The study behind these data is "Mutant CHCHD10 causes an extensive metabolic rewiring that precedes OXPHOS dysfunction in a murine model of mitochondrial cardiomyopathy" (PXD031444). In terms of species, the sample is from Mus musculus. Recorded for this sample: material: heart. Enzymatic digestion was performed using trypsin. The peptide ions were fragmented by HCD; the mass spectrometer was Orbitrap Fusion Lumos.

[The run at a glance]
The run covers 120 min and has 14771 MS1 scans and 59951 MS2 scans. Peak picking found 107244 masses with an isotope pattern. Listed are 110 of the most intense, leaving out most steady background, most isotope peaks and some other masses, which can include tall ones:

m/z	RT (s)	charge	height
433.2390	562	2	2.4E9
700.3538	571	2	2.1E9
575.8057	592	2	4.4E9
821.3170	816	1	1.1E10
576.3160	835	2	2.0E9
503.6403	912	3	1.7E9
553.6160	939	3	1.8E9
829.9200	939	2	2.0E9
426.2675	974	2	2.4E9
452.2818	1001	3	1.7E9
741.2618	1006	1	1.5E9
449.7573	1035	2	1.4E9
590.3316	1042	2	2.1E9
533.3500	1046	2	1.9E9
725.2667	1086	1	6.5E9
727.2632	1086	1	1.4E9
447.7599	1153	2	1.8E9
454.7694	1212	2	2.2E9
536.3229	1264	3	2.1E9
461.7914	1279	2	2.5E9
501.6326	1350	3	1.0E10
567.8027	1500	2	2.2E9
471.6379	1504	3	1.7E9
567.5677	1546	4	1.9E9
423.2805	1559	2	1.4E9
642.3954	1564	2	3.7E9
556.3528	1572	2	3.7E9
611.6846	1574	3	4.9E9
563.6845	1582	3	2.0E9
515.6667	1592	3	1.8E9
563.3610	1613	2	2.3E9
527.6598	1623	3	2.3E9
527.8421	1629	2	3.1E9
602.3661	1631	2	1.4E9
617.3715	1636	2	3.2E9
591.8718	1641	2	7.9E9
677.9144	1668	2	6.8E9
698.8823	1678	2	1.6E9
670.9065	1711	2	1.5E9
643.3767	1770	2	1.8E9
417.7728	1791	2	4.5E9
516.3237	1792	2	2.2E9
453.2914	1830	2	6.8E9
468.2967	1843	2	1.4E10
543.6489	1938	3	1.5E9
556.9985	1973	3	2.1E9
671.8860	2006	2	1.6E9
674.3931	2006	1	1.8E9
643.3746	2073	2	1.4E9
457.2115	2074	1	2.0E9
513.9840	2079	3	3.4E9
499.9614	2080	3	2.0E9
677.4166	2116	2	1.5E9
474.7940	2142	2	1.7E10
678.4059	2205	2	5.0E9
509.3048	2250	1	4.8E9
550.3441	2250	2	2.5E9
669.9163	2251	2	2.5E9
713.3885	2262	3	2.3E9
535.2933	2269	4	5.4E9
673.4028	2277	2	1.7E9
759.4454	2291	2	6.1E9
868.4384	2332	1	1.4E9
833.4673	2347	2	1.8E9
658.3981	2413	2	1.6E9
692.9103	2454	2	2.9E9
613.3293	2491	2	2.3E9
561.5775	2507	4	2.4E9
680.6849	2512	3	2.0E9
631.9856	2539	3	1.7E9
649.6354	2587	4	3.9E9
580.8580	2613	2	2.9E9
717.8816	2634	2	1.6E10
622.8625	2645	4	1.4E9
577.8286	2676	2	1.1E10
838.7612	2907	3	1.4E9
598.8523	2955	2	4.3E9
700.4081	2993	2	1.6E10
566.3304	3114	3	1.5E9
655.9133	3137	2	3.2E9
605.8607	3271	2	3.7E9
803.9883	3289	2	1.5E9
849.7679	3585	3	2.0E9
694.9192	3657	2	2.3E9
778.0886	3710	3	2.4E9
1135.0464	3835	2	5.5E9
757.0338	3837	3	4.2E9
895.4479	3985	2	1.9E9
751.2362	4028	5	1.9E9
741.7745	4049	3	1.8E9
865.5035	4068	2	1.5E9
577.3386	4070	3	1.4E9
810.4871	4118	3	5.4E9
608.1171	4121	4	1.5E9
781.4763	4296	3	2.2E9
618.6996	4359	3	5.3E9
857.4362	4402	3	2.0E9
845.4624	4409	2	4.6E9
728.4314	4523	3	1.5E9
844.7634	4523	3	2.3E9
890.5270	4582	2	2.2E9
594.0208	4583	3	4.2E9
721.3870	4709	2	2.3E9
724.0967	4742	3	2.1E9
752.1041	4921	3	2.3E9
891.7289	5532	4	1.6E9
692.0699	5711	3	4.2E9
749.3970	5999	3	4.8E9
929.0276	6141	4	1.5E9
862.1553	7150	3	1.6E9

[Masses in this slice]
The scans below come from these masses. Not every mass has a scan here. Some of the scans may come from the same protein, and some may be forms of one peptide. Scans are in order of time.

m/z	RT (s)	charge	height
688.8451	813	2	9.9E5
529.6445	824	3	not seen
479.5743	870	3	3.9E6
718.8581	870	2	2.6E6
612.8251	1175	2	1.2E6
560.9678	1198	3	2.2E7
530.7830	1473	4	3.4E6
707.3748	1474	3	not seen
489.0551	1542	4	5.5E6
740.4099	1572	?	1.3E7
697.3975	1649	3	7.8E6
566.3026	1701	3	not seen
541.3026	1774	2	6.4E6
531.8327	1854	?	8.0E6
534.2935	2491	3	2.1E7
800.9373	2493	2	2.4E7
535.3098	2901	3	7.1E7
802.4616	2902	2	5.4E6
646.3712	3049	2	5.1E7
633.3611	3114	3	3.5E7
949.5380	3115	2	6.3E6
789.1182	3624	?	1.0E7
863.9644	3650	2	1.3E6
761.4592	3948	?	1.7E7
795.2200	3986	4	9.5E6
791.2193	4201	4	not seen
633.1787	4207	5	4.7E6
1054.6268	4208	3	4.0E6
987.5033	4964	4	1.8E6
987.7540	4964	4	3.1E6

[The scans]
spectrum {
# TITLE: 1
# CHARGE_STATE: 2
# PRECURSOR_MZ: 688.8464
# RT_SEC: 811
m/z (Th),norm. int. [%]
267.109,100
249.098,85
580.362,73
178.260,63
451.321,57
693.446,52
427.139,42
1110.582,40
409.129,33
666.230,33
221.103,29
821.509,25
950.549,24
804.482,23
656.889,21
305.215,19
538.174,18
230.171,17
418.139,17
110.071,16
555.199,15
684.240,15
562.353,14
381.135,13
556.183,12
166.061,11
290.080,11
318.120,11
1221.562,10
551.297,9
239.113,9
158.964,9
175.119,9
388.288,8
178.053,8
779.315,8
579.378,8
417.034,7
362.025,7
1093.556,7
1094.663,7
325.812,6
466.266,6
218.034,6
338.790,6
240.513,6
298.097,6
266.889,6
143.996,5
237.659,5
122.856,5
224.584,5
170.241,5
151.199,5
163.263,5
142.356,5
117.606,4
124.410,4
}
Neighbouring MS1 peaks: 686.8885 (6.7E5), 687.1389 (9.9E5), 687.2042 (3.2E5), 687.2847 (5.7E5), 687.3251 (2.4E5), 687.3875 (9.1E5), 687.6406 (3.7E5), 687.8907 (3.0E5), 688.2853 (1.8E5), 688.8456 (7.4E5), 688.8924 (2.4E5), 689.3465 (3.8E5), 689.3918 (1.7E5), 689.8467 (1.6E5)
Candidates:
1. EHC(cam)EQLEK(tmtpro) | near certain
Assigned peaks:
- b2, 267.109
- b2-H2O, 249.098
- y2, 580.362
- y1, 451.321
- y3, 693.446
- b3, 427.139
- y6, 1110.582
- b3-H2O, 409.129
- b5-H2O, 666.230
- y4, 821.509
- y5, 950.549
- y4-NH3, 804.482
- tag ion, 305.215
- b4-H2O, 538.174
- int. C(cam)EQ, 418.139
- imm(H), 110.071
- int. HC(cam)EQ, 555.199
- b5, 684.240
- y2-H2O, 562.353
- b4, 556.183
- int. C(cam)E, 290.080
- a2, 239.113
- b6-H2O, 779.315
- y6-NH3, 1093.556
- int. HC(cam), 298.097

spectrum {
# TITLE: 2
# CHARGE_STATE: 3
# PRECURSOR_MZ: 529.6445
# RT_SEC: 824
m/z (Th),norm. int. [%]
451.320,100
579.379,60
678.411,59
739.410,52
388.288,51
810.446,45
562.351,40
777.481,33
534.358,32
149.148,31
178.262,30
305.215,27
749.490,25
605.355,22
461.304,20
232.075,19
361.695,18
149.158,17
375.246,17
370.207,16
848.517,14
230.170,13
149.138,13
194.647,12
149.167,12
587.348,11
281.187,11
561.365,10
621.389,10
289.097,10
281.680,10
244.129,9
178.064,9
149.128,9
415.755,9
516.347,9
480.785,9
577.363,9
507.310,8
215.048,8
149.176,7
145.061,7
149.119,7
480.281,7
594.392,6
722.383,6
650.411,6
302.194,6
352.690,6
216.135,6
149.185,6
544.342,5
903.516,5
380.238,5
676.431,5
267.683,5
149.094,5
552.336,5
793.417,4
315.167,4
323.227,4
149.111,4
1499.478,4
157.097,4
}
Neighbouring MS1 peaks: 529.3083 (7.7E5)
Candidates:
1. TK(tmtpro)SGVAC(cam)QK(tmtpro) | near certain
Assigned peaks:
- y1, 451.320
- y2, 579.379
- b4, 678.411
- y3, 739.410
- y4, 810.446
- y2-NH3, 562.351
- b5, 777.481
- b2, 534.358
- tag ion, 305.215
- a5, 749.490
- int. AC(cam), 232.075
- y3-NH3++, 361.695
- y3++, 370.207
- b6, 848.517
- y2-H2O, 561.365
- b3, 621.389
- int. C(cam)Q, 289.097
- y2-NH3++, 281.680
- int. SGV, 244.129
- b6-H2O++, 415.755
- b2-H2O, 516.347
- int. K(tmtpro)SG, 577.363
- int. SG, 145.061
- y3-NH3, 722.383
- b3-H2O++, 302.194
- b5-H2O++, 380.238
- int. K(tmtpro)SGV, 676.431
- b2++, 267.683
- y4-NH3, 793.417
- int. SGVA, 315.167
- int. GV, 157.097

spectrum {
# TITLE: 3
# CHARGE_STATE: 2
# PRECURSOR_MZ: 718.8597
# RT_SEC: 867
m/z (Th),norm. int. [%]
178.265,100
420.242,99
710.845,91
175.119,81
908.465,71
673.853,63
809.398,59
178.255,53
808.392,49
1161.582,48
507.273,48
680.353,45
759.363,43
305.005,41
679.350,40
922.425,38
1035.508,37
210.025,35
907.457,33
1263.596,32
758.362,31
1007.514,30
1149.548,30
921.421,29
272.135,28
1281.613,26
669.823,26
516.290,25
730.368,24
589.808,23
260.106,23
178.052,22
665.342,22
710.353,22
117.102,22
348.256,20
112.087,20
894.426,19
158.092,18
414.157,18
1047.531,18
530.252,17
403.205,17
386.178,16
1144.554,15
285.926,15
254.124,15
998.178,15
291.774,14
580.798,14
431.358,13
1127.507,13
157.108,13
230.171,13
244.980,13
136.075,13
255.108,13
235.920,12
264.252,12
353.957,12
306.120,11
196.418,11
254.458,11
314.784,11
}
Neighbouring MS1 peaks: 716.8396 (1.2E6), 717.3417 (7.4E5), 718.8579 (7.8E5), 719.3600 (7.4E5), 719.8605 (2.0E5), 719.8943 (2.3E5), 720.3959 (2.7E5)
Candidates:
1. VC(cam)NRVEYLNNR | near certain
Assigned peaks:
- y1, 175.119
- y6, 808.392
- y5, 679.350
- y7, 907.457
- b6, 758.362
- b7, 921.421
- y2-NH3, 272.135
- y4, 516.290
- a6, 730.368
- b2, 260.106
- imm(R-NH3), 112.087
- y1-NH3, 158.092
- b4, 530.252
- y3, 403.205
- y3-NH3, 386.178
- y9-NH3++, 580.798
- y1-H2O, 157.108
- imm(Y), 136.075

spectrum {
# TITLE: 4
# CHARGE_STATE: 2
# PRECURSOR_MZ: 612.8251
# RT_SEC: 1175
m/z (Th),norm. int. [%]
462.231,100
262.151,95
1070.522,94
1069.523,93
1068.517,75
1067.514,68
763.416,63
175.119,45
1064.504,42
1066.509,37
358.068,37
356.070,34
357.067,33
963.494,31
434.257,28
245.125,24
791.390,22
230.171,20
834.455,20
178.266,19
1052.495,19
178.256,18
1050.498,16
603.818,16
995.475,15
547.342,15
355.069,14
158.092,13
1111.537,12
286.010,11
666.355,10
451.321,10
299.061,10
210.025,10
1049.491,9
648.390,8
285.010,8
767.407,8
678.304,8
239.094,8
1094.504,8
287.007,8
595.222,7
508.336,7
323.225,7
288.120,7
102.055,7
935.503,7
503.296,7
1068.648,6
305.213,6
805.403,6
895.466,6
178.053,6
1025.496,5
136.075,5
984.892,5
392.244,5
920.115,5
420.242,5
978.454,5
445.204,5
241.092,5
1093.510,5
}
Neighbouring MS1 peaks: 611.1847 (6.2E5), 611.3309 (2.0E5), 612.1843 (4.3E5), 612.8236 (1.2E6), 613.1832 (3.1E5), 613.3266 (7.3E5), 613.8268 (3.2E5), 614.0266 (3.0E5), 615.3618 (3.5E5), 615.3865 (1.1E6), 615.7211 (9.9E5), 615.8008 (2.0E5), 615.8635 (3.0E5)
Candidates:
1. (tmtpro)-ELTDAESR | near certain
Assigned peaks:
- y4, 462.231
- y2, 262.151
- b4, 763.416
- y1, 175.119
- b6, 963.494
- b1, 434.257
- y2-NH3, 245.125
- y7, 791.390
- b5, 834.455
- precursor-H2O++, 603.818
- b2, 547.342
- y1-NH3, 158.092
- b3, 648.390
- y6, 678.304
- int. TDA, 288.120
- imm(E), 102.055
- a6, 935.503
- tag ion, 305.213
- y4-NH3, 445.204

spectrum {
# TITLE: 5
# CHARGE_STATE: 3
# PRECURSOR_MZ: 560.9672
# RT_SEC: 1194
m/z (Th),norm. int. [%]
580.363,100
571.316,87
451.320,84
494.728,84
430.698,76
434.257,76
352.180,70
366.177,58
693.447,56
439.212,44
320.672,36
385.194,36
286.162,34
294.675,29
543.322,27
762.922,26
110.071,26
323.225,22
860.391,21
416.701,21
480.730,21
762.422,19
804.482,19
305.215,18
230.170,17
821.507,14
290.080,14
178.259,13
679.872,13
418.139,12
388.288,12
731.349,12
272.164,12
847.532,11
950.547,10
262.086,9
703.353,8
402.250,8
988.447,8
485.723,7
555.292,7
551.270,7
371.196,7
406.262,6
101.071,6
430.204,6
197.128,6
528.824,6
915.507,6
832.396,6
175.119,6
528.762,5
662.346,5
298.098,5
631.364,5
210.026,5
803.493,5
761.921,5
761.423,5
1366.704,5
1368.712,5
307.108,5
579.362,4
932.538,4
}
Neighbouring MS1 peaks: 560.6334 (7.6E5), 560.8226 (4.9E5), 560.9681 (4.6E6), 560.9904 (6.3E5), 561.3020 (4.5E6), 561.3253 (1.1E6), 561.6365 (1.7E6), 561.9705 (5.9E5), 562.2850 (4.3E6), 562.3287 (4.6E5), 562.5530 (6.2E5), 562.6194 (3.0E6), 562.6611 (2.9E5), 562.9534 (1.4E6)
Compared with scan 1, the neutral mass is about 304.20 Da heavier. Shared peaks include that scan's y1, y2, y3, y4 and y5. Shifted by that mass: that scan's b2 to 571.316, b3 to 731.349, b4 to 860.391, b5 to 988.447.
Candidates:
1. (tmtpro)-EHC(cam)EQLEK(tmtpro) | near certain
Assigned peaks:
- y2, 580.363
- b2, 571.316
- y1, 451.320
- b5++, 494.728
- b4++, 430.698
- b1, 434.257
- b3++, 366.177
- y3, 693.447
- b2++, 286.162
- a2, 543.322
- imm(H), 110.071
- b4, 860.391
- y4-NH3, 804.482
- tag ion, 305.215
- y4, 821.507
- int. C(cam)E, 290.080
- int. C(cam)EQ, 418.139
- b3, 731.349
- y5, 950.547
- int. C(cam)E-CO, 262.086
- a3, 703.353
- y4-H2O++, 402.250
- b5, 988.447
- b5-H2O++, 485.723
- precursor-NH3+++, 555.292
- b6++, 551.270
- int. EQL, 371.196
- a1, 406.262
- imm(Q), 101.071
- a4, 832.396
- int. HC(cam), 298.098
- y4-H2O, 803.493
- y5-H2O, 932.538

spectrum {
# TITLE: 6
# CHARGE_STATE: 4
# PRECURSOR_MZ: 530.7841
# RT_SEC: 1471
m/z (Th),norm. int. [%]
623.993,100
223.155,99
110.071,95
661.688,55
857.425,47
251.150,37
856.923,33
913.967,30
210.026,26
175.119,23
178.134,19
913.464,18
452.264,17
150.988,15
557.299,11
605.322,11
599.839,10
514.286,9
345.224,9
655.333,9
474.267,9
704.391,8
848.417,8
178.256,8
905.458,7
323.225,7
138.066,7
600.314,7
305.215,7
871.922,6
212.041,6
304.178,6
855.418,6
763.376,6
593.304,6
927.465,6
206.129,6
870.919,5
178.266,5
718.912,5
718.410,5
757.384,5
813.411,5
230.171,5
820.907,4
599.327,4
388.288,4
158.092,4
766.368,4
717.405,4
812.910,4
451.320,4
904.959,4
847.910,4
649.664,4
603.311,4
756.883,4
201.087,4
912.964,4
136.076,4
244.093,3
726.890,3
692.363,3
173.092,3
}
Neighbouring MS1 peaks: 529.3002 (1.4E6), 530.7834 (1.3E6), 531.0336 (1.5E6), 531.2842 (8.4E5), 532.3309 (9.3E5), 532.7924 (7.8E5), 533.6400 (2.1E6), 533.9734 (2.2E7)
Candidates:
1. HIAEEADRK(tmtpro)YEEVAR | near certain
Assigned peaks:
- y13+++, 623.993
- a2, 223.155
- imm(H), 110.071
- y14+++, 661.688
- b2, 251.150
- y1, 175.119
- y8+++, 452.264
- y11+++, 557.299
- y7++, 599.839
- y10+++, 514.286
- y3, 345.224
- y4, 474.267
- y12+++, 600.314
- tag ion, 305.215
- b3-H2O, 304.178
- y1-NH3, 158.092
- y6, 766.368
- y5, 603.311
- int. AE, 201.087
- imm(Y), 136.076
- y9-NH3++, 726.890
- int. AE-CO, 173.092

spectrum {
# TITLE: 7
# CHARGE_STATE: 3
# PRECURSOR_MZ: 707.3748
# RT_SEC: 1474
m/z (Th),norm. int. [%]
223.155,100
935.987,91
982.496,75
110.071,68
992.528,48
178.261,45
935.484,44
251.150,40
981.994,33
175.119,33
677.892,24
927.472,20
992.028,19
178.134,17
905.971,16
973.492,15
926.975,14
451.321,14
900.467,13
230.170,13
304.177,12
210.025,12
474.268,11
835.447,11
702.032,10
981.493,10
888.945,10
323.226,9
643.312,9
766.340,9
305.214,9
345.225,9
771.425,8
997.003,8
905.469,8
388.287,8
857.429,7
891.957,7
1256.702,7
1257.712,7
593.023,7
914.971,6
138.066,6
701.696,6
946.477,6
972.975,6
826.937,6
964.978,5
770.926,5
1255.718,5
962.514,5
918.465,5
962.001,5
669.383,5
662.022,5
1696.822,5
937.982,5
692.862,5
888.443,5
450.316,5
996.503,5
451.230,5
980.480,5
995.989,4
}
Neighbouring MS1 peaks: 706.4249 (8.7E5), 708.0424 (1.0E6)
The same neutral mass as scan 6, at another charge and at about the same time. Recurring here: scan 6's b2, y1, y3 and y4.
Candidates:
1. HIAEEADRK(tmtpro)YEEVAR | near certain
Assigned peaks:
- a2, 223.155
- y13++ isotope, 935.987
- imm(H), 110.071
- y13++, 935.484
- b2, 251.150
- y1, 175.119
- y8++, 677.892
- y13-NH3++ isotope, 927.472
- y14++, 992.028
- y13-NH3++, 926.975
- b3-H2O, 304.177
- y4, 474.268
- y11++, 835.447
- precursor-NH3+++ isotope, 702.032
- b12++ isotope, 888.945
- b7, 766.340
- tag ion, 305.214
- y3, 345.225
- y10++ isotope, 771.425
- precursor-NH3+++, 701.696
- y11-NH3++, 826.937
- y10++, 770.926
- y8-NH3++, 669.383
- b13++, 937.982
- b12++, 888.443
- b4, 451.230

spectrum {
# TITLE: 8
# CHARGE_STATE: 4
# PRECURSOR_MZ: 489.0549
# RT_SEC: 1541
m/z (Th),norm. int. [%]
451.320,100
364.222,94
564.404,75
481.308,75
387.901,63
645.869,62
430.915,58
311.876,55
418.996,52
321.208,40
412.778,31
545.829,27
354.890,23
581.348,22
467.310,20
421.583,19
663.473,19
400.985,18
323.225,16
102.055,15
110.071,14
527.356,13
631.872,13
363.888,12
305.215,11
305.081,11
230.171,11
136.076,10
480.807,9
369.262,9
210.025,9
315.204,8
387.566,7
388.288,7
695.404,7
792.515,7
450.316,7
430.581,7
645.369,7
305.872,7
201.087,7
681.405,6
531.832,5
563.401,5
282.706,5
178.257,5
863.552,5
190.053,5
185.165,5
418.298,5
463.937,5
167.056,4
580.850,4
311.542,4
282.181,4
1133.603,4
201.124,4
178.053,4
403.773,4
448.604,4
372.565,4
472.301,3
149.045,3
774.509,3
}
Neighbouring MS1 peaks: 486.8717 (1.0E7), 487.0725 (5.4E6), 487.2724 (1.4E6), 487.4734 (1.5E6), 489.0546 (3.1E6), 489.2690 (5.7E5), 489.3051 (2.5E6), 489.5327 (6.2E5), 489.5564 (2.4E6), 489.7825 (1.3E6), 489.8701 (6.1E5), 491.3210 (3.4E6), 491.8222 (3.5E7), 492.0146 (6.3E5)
Candidates:
1. (tmtpro)-K(tmtpro)SHEAEVLK(tmtpro) | near certain
Assigned peaks:
- y1, 451.320
- b4+++, 364.222
- y2, 564.404
- b3++, 481.308
- b5+++, 387.901
- b6++, 645.869
- b6+++, 430.915
- b3+++, 321.208
- b2++, 412.778
- b4++, 545.829
- b5++, 581.348
- y3, 663.473
- imm(E), 102.055
- imm(H), 110.071
- tag ion, 305.215
- b1++, 369.262
- b7++, 695.404
- y4, 792.515
- int. EA, 201.087
- y2++, 282.706
- y5, 863.552
- b7+++, 463.937
- b2-H2O++, 403.773
- b3-H2O++, 472.301
- y4-H2O, 774.509

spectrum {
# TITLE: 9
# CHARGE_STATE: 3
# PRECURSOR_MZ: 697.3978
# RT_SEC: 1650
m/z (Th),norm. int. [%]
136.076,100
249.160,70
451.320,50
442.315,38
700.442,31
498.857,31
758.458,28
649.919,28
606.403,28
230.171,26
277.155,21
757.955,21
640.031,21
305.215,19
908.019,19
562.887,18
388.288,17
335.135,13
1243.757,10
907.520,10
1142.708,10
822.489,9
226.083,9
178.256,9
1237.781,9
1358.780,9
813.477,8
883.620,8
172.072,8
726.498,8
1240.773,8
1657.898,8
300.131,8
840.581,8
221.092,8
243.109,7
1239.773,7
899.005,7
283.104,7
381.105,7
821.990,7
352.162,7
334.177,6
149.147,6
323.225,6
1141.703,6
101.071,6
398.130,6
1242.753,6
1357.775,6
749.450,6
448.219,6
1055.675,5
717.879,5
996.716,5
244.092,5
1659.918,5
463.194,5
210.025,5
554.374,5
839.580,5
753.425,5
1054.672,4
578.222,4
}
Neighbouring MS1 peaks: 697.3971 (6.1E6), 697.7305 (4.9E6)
Candidates:
1. IYGNQDTSSQLK(tmtpro)K(tmtpro) | near certain
Assigned peaks:
- imm(Y), 136.076
- a2, 249.160
- y1, 451.320
- y2++, 442.315
- y7++, 700.442
- y3++, 498.857
- y8++ isotope, 758.458
- y6++, 649.919
- y5++, 606.403
- b2, 277.155
- y8++, 757.955
- tag ion, 305.215
- y11++ isotope, 908.019
- y4++, 562.887
- int. YGN, 335.135
- y11++, 907.520
- y9++ isotope, 822.489
- y9-NH3++, 813.477
- y2, 883.620
- int. GN, 172.072
- int. GNQ, 300.131
- int. YG, 221.092
- int. NQ, 243.109
- y11-NH3++, 899.005
- y9++, 821.990
- b3, 334.177
- imm(Q), 101.071
- y8-NH3++, 749.450
- b4, 448.219
- y3, 996.716
- int. QD, 244.092
- int. YGNQ, 463.194
- y4-NH3++, 554.374

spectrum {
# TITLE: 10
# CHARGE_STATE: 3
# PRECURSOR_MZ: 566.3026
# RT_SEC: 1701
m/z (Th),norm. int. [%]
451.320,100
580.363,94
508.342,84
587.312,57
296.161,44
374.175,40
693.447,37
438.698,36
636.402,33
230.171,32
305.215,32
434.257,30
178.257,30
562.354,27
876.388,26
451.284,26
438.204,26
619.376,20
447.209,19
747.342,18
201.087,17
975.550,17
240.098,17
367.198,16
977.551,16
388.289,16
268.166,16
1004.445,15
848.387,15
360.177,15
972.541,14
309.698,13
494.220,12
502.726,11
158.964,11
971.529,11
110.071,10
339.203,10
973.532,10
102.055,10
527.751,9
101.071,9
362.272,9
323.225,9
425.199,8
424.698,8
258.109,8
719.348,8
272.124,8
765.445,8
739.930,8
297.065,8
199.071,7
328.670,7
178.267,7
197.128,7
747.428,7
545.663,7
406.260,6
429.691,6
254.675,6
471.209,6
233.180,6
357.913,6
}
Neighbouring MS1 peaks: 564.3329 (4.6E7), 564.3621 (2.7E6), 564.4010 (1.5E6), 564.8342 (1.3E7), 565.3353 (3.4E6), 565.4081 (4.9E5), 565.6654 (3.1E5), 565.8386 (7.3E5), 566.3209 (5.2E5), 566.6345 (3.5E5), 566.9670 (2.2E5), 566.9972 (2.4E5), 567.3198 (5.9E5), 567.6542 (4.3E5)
Against scan 5, the neutral mass is about 16.01 Da heavier. Recurring here: that scan's b1, y1, y2 and y3. Shifted by that mass, divided by the ion's charge: scan 5's b2 to 587.312, b3 to 747.342, b3++ to 374.175, b4 to 876.388, b4++ to 438.698.
Candidates:
1. (tmtpro)-EH(ox)C(cam)EQLEK(tmtpro) | very likely
Assigned peaks:
- y1, 451.320
- y2, 580.363
- b2, 587.312
- b3++, 374.175
- y3, 693.447
- b4++, 438.698
- tag ion, 305.215
- b1, 434.257
- y2-H2O, 562.354
- b4, 876.388
- b3, 747.342
- int. EQ-H2O, 240.098
- b5, 1004.445
- a4, 848.387
- b5++, 502.726
- imm(H), 110.071
- imm(E), 102.055
- imm(Q), 101.071
- int. EQ, 258.109
- a3, 719.348
- a1, 406.260
- b4-H2O++, 429.691

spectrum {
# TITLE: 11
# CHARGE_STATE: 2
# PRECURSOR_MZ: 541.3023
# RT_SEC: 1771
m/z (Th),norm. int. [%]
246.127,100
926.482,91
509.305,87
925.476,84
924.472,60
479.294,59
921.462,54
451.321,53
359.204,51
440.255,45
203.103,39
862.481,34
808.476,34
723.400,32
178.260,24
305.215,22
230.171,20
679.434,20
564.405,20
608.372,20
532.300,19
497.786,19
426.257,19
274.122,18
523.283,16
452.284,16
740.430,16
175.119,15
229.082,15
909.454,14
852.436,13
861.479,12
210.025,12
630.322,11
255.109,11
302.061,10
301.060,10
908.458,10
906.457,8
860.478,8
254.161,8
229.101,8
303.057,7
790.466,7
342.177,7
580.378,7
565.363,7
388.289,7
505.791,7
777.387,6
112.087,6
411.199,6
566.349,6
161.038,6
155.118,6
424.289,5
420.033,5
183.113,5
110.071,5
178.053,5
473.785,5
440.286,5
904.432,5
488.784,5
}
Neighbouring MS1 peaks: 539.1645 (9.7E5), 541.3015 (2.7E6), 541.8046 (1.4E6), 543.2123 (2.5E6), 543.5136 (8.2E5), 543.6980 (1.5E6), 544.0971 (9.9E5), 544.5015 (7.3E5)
Candidates:
1. (tmtpro)-FGVDRPS | very likely
Assigned peaks:
- b2, 509.305
- y3, 359.204
- b5++, 440.255
- y2, 203.103
- b5-NH3, 862.481
- b4, 723.400
- tag ion, 305.215
- b3, 608.372
- precursor-H2O++, 532.300
- b1, 452.284
- y6, 630.322
- y3-NH3, 342.177
- a3, 580.378
- imm(R-NH3), 112.087
- a1, 424.289
- b6++, 488.784

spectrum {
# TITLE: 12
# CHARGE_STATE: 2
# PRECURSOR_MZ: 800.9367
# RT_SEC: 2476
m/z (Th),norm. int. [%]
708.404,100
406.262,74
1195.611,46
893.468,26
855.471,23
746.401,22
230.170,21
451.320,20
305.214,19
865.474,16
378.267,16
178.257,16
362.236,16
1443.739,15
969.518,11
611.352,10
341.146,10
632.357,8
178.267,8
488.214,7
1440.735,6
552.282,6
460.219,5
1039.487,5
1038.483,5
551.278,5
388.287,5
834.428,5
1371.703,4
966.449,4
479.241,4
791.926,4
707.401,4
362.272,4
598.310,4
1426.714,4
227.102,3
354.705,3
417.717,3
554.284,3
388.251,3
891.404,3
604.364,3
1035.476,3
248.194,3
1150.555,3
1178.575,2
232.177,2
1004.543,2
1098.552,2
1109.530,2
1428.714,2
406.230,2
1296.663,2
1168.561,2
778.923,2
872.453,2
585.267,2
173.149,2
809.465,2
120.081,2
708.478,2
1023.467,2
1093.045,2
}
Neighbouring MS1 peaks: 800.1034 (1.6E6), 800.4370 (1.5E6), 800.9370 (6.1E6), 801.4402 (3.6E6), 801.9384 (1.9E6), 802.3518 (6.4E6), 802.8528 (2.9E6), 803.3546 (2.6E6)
Candidates:
1. (tmtpro)-TPENFPC(cam)K(tmtpro) | near certain
Assigned peaks:
- y3, 708.404
- b1, 406.262
- y7, 1195.611
- b5, 893.468
- y4, 855.471
- b4, 746.401
- y1, 451.320
- tag ion, 305.214
- a5, 865.474
- a1, 378.267
- y5, 969.518
- y2, 611.352
- int. PEN, 341.146
- b3, 632.357
- int. PENF, 488.214
- precursor-H2O++, 791.926
- y7++, 598.310
- int. PE, 227.102
- a3, 604.364
- b7, 1150.555
- y7-NH3, 1178.575
- y6, 1098.552
- int. PENFP, 585.267
- imm(F), 120.081

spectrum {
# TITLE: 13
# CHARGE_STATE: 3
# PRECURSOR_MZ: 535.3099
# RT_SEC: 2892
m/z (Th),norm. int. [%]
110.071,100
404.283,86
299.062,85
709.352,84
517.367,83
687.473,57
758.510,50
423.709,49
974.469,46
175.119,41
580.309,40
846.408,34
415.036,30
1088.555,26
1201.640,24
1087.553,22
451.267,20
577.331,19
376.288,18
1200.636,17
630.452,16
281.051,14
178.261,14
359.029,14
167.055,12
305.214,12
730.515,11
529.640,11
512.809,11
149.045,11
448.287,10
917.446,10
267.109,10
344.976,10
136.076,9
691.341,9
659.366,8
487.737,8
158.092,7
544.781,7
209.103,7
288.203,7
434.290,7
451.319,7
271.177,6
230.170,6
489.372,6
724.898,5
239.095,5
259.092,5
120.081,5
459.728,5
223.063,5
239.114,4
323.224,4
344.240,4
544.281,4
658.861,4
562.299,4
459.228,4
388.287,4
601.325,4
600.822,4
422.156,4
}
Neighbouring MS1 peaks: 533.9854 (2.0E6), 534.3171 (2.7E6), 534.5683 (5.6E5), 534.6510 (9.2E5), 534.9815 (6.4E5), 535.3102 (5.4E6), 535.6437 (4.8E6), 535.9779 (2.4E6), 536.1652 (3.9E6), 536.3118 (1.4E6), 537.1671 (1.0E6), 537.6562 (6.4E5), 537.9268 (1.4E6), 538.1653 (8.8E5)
Candidates:
1. (tmtpro)-VILGAHEEYIR | near certain
Assigned peaks:
- imm(H), 110.071
- b1, 404.283
- y5, 709.352
- b2, 517.367
- b4, 687.473
- b5, 758.510
- y6++, 423.709
- y8, 974.469
- y1, 175.119
- y4, 580.309
- y6, 846.408
- y9 isotope, 1088.555
- y10 isotope, 1201.640
- y9, 1087.553
- y3, 451.267
- b8++, 577.331
- a1, 376.288
- y10, 1200.636
- b3, 630.452
- tag ion, 305.214
- a5, 730.515
- b7++, 512.809
- b6++, 448.287
- y7, 917.446
- int. HE, 267.109
- imm(Y), 136.076
- y5-H2O, 691.341
- y8++, 487.737
- y1-NH3, 158.092
- int. AH, 209.103
- y2, 288.203
- y2-NH3, 271.177
- a2, 489.372
- int. EE, 259.092
- y7++ isotope, 459.728
- int. HE-CO, 239.114
- y9++, 544.281
- b9++, 658.861
- y4-H2O, 562.299
- y7++, 459.228
- y10++ isotope, 601.325
- y10++, 600.822
- int. EEY, 422.156

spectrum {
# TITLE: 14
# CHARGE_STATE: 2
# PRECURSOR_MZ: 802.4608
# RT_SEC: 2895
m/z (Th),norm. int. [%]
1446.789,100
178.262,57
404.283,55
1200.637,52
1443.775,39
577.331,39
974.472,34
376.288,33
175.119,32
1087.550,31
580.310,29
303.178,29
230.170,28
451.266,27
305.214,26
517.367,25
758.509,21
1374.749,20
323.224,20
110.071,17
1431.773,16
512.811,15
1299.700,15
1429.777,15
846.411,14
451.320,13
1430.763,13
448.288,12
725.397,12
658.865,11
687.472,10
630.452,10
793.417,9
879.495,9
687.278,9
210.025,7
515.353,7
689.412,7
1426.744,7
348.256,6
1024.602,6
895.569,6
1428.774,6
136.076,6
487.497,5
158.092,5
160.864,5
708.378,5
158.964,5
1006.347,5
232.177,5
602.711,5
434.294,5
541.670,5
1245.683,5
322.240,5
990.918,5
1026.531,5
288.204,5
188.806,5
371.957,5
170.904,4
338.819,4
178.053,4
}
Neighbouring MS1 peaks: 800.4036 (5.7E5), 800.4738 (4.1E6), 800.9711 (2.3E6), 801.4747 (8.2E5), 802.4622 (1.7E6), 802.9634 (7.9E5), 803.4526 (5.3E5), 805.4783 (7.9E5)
The same neutral mass as scan 13, at another charge and at about the same time. The peaks in common include that scan's y1, y2, y3, y4, y6, y8, y9 and y10.
Candidates:
1. (tmtpro)-VILGAHEEYIR | near certain
Assigned peaks:
- b1, 404.283
- y10, 1200.637
- b8++, 577.331
- y8, 974.472
- a1, 376.288
- y1, 175.119
- y9, 1087.550
- y4, 580.310
- y3, 451.266
- tag ion, 305.214
- b2, 517.367
- b5, 758.509
- imm(H), 110.071
- b7++, 512.811
- y6, 846.411
- b6++, 448.288
- b9++, 658.865
- b4, 687.472
- b3, 630.452
- b7, 1024.602
- b6, 895.569
- imm(Y), 136.076
- y1-NH3, 158.092
- y2, 288.204

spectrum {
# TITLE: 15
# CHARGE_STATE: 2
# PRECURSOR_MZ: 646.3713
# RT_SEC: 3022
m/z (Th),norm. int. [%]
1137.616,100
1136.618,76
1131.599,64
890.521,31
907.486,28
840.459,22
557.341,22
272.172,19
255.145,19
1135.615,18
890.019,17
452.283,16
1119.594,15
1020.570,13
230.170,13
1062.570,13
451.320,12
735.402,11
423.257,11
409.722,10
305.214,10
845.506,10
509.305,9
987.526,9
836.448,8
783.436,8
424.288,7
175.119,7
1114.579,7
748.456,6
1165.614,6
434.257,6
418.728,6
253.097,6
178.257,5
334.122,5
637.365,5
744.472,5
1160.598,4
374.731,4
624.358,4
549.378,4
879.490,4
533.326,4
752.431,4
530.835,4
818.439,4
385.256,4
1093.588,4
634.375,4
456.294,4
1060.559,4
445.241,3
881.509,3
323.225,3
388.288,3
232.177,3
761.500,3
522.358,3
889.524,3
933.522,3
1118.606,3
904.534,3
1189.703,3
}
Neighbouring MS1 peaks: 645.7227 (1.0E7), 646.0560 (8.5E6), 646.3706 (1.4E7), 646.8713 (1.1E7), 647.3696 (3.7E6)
Candidates:
1. (tmtpro)-FGPETAIPR | near certain
Assigned peaks:
- b6, 907.486
- y8, 840.459
- y5, 557.341
- y2, 272.172
- y2-NH3, 255.145
- b1, 452.283
- b7, 1020.570
- b4, 735.402
- tag ion, 305.214
- b2, 509.305
- b5, 836.448
- y7, 783.436
- a1, 424.288
- y1, 175.119
- precursor-H2O++, 637.365
- a6, 879.490
- b5-H2O, 818.439
- y3, 385.256
- y4, 456.294

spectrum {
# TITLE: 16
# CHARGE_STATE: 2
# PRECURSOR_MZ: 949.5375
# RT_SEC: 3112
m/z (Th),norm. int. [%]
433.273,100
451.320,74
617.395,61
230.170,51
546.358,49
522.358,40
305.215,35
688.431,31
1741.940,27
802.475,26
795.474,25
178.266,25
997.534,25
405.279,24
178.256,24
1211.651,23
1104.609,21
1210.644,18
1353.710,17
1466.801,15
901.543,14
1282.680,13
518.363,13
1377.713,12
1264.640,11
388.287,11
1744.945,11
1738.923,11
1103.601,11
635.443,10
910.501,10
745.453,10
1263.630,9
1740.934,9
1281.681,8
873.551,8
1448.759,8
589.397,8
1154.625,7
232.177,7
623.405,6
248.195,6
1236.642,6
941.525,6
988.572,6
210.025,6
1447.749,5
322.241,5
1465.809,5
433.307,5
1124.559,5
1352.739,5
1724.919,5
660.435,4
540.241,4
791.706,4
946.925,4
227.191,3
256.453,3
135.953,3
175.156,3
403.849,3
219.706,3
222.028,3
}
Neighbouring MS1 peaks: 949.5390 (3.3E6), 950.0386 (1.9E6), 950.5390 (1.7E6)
Candidates:
1. (tmtpro)-QLAAGGVSDC(cam)LAK(tmtpro) | near certain
Assigned peaks:
- b1, 433.273
- y1, 451.320
- b3, 617.395
- b2, 546.358
- y2, 522.358
- tag ion, 305.215
- b4, 688.431
- b6, 802.475
- y4, 795.474
- y6, 997.534
- a1, 405.279
- y9 isotope, 1211.651
- y9, 1210.644
- b7, 901.543
- a2, 518.363
- b10 isotope, 1264.640
- b9, 1103.601
- y3, 635.443
- y5, 910.501
- b5, 745.453
- b10, 1263.630
- y10, 1281.681
- a7, 873.551
- b12 isotope, 1448.759
- a3, 589.397
- b8, 988.572
- b12, 1447.749
- y12, 1465.809
- y1-H2O, 433.307
- a4, 660.435

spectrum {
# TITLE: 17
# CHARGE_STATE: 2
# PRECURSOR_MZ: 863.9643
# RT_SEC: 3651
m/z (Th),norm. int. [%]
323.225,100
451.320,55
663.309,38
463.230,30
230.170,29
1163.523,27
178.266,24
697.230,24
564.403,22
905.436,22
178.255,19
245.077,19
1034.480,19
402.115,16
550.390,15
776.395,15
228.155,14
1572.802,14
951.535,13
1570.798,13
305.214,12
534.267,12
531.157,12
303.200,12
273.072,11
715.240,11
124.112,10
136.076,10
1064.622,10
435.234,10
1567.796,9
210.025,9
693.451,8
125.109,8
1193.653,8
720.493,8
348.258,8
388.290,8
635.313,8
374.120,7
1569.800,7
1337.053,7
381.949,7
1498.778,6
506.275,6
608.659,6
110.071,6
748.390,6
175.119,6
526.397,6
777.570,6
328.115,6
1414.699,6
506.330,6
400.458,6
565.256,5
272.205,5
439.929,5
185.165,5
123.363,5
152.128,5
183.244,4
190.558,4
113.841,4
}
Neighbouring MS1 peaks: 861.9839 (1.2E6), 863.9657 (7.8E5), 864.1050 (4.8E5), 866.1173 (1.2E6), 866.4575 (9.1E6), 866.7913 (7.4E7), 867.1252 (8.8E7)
Candidates:
1. (tmtpro)-C(cam)S(-h2o)ELEEELK(tmtpro) | very likely
2. (tmtpro)-C(cam)SE(-h2o)LEEELK(tmtpro) | long shot
Assigned peaks, assuming the first:
- y1, 451.320
- b3, 663.309
- b7, 1163.523
- y2, 564.403
- b5, 905.436
- b6, 1034.480
- b4, 776.395
- y5, 951.535
- tag ion, 305.214
- b2, 534.267
- y6, 1064.622
- y3, 693.451
- y7, 1193.653
- a3, 635.313
- a2, 506.275

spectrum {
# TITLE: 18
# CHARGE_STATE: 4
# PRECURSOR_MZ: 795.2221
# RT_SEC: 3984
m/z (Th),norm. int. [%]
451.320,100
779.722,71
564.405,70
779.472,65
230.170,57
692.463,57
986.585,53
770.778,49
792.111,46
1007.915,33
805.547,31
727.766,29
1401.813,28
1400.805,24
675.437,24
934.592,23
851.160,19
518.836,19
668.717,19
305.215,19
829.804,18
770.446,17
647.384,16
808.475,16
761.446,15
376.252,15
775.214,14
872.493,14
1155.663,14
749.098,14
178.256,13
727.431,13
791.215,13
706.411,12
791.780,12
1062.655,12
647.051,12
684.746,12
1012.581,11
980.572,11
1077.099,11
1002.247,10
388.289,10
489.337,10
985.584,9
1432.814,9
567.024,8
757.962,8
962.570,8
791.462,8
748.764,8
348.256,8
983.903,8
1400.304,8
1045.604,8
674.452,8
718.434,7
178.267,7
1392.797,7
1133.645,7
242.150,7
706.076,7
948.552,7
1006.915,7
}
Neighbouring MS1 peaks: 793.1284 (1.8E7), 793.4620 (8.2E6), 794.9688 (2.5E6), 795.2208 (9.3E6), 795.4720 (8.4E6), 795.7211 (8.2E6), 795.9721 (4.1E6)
Candidates:
1. (tmtpro)-ALK(tmtpro)DEEK(tmtpro)M(ox)ELQEIQLK(tmtpro) | near certain
Assigned peaks:
- y1, 451.320
- y2, 564.405
- y3, 692.463
- y4, 805.547
- y15++, 1401.813
- y3-NH3, 675.437
- y5, 934.592
- b4++, 518.836
- tag ion, 305.215
- b1, 376.252
- b11+++ isotope, 749.098
- b10+++ isotope, 706.411
- b12+++, 791.780
- y6, 1062.655
- b2, 489.337
- b11+++, 748.764
- a1, 348.256
- y3-H2O, 674.452
- y15-H2O++, 1392.797
- b10+++, 706.076

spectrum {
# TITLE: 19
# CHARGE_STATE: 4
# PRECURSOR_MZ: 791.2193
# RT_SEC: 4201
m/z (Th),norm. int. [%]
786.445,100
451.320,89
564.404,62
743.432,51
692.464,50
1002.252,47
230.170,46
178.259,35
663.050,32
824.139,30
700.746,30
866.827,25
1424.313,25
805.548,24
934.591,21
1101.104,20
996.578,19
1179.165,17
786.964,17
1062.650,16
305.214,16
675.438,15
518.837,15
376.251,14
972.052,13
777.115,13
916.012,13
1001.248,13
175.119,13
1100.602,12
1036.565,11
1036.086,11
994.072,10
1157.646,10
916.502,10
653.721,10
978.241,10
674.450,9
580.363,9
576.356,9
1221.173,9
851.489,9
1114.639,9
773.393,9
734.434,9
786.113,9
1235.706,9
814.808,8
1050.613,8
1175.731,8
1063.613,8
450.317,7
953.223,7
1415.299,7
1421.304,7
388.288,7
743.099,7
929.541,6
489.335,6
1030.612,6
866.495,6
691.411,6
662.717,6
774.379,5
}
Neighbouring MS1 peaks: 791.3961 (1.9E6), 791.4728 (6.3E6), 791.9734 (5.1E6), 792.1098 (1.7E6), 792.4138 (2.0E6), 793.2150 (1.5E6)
Relative to scan 18, this peptide measures about 16.01 Da lighter. Shared peaks include scan 18's b2, b4++, y1, y2, y3, y4, y5 and y6. Moved by the same mass, divided by the ion's charge: that scan's b10+++ to 700.746, b11+++ to 743.432, b12+++ to 786.445.
Candidates:
1. (tmtpro)-ALK(tmtpro)DEEK(tmtpro)MELQEIQLK(tmtpro) | near certain
Assigned peaks:
- b12+++, 786.445
- y1, 451.320
- y2, 564.404
- b11+++, 743.432
- y3, 692.464
- b9+++, 663.050
- b13+++, 824.139
- b10+++, 700.746
- b14+++, 866.827
- y4, 805.548
- y5, 934.591
- b12++, 1179.165
- precursor-NH3++++, 786.964
- y6, 1062.650
- tag ion, 305.214
- y3-NH3, 675.438
- b4++, 518.837
- b1, 376.251
- b9++, 994.072
- y3-H2O, 674.450
- b7+++, 576.356
- b11++, 1114.639
- b13++, 1235.706
- b10++, 1050.613
- y7, 1175.731
- y12++, 1063.613
- b8++, 929.541
- b2, 489.335

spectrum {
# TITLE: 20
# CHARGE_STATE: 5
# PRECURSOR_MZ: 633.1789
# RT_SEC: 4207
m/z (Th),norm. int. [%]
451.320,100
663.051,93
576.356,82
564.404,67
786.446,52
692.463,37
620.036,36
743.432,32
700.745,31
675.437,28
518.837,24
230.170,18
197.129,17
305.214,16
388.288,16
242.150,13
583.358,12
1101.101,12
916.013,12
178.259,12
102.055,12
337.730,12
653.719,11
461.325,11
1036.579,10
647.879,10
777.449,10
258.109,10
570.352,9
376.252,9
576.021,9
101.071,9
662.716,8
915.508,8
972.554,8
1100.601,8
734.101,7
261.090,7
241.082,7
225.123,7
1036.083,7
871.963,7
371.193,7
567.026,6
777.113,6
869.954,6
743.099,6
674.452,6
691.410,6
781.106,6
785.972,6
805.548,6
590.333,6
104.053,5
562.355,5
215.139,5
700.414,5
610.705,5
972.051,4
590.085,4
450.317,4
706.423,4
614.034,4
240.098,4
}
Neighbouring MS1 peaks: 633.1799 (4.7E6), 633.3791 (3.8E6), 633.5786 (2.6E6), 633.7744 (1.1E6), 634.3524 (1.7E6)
The same neutral mass as scan 19, in a different charge state and at about the same time. Shared peaks include that scan's b9+++, b10+++, b11+++, b12+++, y1, y2, y3 and y4.
Candidates:
1. (tmtpro)-ALK(tmtpro)DEEK(tmtpro)MELQEIQLK(tmtpro) | near certain
Assigned peaks:
- y1, 451.320
- b9+++, 663.051
- b7+++, 576.356
- y2, 564.404
- b12+++, 786.446
- y3, 692.463
- b8+++, 620.036
- b11+++, 743.432
- b10+++, 700.745
- y3-NH3, 675.437
- b4++, 518.837
- tag ion, 305.214
- int. LQ, 242.150
- b5++, 583.358
- imm(E), 102.055
- b3++, 461.325
- b6++, 647.879
- int. QE, 258.109
- b1, 376.252
- imm(Q), 101.071
- int. ME, 261.090
- int. ELQ, 371.193
- y3-H2O, 674.452
- y4, 805.548
- imm(M), 104.053
- int. EK(tmtpro), 562.355
- int. QE-H2O, 240.098

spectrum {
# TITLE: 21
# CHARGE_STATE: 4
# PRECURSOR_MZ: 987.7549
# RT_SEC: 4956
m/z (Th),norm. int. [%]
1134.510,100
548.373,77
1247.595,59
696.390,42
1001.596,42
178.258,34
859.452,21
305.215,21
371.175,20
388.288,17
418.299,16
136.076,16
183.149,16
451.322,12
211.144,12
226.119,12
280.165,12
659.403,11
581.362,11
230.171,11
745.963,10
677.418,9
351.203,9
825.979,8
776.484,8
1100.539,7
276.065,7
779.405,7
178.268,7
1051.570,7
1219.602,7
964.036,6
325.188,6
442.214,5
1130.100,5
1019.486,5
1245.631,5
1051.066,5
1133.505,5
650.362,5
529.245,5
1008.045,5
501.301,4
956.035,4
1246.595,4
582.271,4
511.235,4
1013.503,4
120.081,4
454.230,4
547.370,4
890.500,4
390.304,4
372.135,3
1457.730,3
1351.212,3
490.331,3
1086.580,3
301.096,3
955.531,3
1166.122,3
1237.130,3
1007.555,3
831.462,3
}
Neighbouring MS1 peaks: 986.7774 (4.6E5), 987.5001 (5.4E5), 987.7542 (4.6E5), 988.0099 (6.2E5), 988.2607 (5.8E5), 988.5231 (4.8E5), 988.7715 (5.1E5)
Candidates:
1. (tmtpro)-LYDYC(cam)DIPLC(cam)ASASSFEC(cam)GK(tmtpro)PQVEPK(tmtpro) selected as M+1 | near certain
Assigned peaks:
- b6, 1134.510
- y2, 548.373
- b7, 1247.595
- b3, 696.390
- y6, 1001.596
- b4, 859.452
- tag ion, 305.215
- int. PLC(cam), 371.175
- b1, 418.299
- imm(Y), 136.076
- int. IP-CO, 183.149
- y1, 451.322
- int. IP, 211.144
- int. PQ, 226.119
- y3-H2O, 659.403
- b2, 581.362
- y8++, 745.963
- y3, 677.418
- y9++, 825.979
- y4, 776.484
- int. C(cam)D, 276.065
- int. EC(cam)GK(tmtpro), 779.405
- y13++ isotope, 1051.570
- a7, 1219.602
- y11++, 964.036
- int. PQV, 325.188
- int. PLC(cam)A, 442.214
- y15++, 1130.100
- b5, 1019.486
- y17++, 1245.631
- y13++, 1051.066
- int. C(cam)GK(tmtpro), 650.362
- int. PLC(cam)AS, 529.245
- y6++, 501.301
- imm(F), 120.081
- int. PQVE, 454.230
- y10++, 890.500
- a1, 390.304
- b9, 1457.730
- int. GK(tmtpro), 490.331
- y14++, 1086.580
- y17-NH3++, 1237.130
- y12++, 1007.555
- a4, 831.462

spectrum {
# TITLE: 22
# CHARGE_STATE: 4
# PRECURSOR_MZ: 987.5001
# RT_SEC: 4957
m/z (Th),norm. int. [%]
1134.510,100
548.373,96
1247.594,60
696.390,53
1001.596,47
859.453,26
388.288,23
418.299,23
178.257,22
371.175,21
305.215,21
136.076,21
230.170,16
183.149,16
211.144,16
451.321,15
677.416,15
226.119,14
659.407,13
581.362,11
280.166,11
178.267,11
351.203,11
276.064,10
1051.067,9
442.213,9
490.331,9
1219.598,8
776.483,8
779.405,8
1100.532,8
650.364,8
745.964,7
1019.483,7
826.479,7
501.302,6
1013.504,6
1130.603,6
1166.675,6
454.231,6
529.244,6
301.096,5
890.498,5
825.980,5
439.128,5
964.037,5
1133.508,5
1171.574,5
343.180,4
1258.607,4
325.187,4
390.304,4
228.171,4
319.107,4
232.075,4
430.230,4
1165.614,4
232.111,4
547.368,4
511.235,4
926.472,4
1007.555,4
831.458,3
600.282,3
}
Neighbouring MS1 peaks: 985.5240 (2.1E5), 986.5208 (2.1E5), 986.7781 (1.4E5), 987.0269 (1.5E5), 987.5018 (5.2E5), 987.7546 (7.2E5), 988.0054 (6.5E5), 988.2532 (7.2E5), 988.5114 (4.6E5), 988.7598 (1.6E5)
Candidates:
1. (tmtpro)-LYDYC(cam)DIPLC(cam)ASASSFEC(cam)GK(tmtpro)PQVEPK(tmtpro) | near certain
Assigned peaks:
- b6, 1134.510
- y2, 548.373
- b7, 1247.594
- b3, 696.390
- y6, 1001.596
- b4, 859.453
- b1, 418.299
- int. PLC(cam), 371.175
- tag ion, 305.215
- imm(Y), 136.076
- int. IP-CO, 183.149
- int. IP, 211.144
- y1, 451.321
- y3, 677.416
- int. PQ, 226.119
- y3-H2O, 659.407
- b2, 581.362
- int. C(cam)D, 276.064
- y13++, 1051.067
- int. PLC(cam)A, 442.213
- int. GK(tmtpro), 490.331
- a7, 1219.598
- y4, 776.483
- int. EC(cam)GK(tmtpro), 779.405
- int. C(cam)GK(tmtpro), 650.364
- y8++, 745.964
- b5, 1019.483
- y9++ isotope, 826.479
- y6++, 501.302
- int. PQVE, 454.231
- int. PLC(cam)AS, 529.244
- int. C(cam)AS-H2O, 301.096
- y10++, 890.498
- y9++, 825.980
- int. DYC(cam), 439.128
- y11++, 964.037
- int. PQV, 325.187
- a1, 390.304
- int. C(cam)AS, 319.107
- int. C(cam)A, 232.075
- y16++, 1165.614
- y12++, 1007.555
- a4, 831.458
- int. PLC(cam)ASA, 600.282

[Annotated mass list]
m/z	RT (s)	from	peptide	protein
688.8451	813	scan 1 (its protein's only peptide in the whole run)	EHC(cam)EQLEK(tmtpro)	Uqcrh (rests on one peptide)
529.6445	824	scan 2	TK(tmtpro)SGVAC(cam)QK(tmtpro)	Plg
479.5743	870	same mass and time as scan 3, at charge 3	VC(cam)NRVEYLNNR	Plg
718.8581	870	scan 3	VC(cam)NRVEYLNNR	Plg
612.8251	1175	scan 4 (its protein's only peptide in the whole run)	(tmtpro)-ELTDAESR	Tfeb (rests on one peptide)
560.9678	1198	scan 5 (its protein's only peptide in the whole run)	(tmtpro)-EHC(cam)EQLEK(tmtpro)	Uqcrh (rests on one peptide)
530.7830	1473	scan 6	HIAEEADRK(tmtpro)YEEVAR	Tpm3
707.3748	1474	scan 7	HIAEEADRK(tmtpro)YEEVAR	Tpm3
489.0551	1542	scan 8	(tmtpro)-K(tmtpro)SHEAEVLK(tmtpro)	Stmn1
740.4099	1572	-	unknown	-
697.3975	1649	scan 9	IYGNQDTSSQLK(tmtpro)K(tmtpro)	Itih2
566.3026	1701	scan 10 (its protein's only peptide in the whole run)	(tmtpro)-EH(ox)C(cam)EQLEK(tmtpro)	Uqcrh (rests on one peptide)
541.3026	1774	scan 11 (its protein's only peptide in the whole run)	(tmtpro)-FGVDRPS	Ube2l6 (rests on one peptide)
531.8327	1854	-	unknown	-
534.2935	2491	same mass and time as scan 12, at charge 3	(tmtpro)-TPENFPC(cam)K(tmtpro)	Plg
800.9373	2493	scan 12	(tmtpro)-TPENFPC(cam)K(tmtpro)	Plg
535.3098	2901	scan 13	(tmtpro)-VILGAHEEYIR	Plg
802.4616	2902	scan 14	(tmtpro)-VILGAHEEYIR	Plg
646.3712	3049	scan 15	(tmtpro)-FGPETAIPR	Coq10a
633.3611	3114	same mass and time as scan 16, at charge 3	(tmtpro)-QLAAGGVSDC(cam)LAK(tmtpro)	Plg
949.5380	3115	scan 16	(tmtpro)-QLAAGGVSDC(cam)LAK(tmtpro)	Plg
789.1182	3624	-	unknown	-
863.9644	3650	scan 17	(tmtpro)-C(cam)S(-h2o)ELEEELK(tmtpro) (site uncertain)	Tpm3
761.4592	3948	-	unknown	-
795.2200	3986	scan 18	(tmtpro)-ALK(tmtpro)DEEK(tmtpro)M(ox)ELQEIQLK(tmtpro)	Tpm3
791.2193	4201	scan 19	(tmtpro)-ALK(tmtpro)DEEK(tmtpro)MELQEIQLK(tmtpro)	Tpm3
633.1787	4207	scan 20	(tmtpro)-ALK(tmtpro)DEEK(tmtpro)MELQEIQLK(tmtpro)	Tpm3
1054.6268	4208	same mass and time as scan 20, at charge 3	(tmtpro)-ALK(tmtpro)DEEK(tmtpro)MELQEIQLK(tmtpro)	Tpm3
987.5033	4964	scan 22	(tmtpro)-LYDYC(cam)DIPLC(cam)ASASSFEC(cam)GK(tmtpro)PQVEPK(tmtpro)	Plg
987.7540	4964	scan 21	(tmtpro)-LYDYC(cam)DIPLC(cam)ASASSFEC(cam)GK(tmtpro)PQVEPK(tmtpro) selected as M+1	Plg

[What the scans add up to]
- Scans 2, 3, 12, 13, 14, 16, 21 and 22: 6 peptides of Plasminogen (Plg, P20918). These scans cover residues 40-52, 118-126, 310-317, 551-576, 637-647 and 730-740 of its 812 residues.
- Scans 6, 7, 17, 18, 19 and 20: 3 peptides of Tropomyosin alpha-3 chain (Tpm3, P21107). These scans cover residues 135-150, 154-168 and 191-199 of its 285 residues.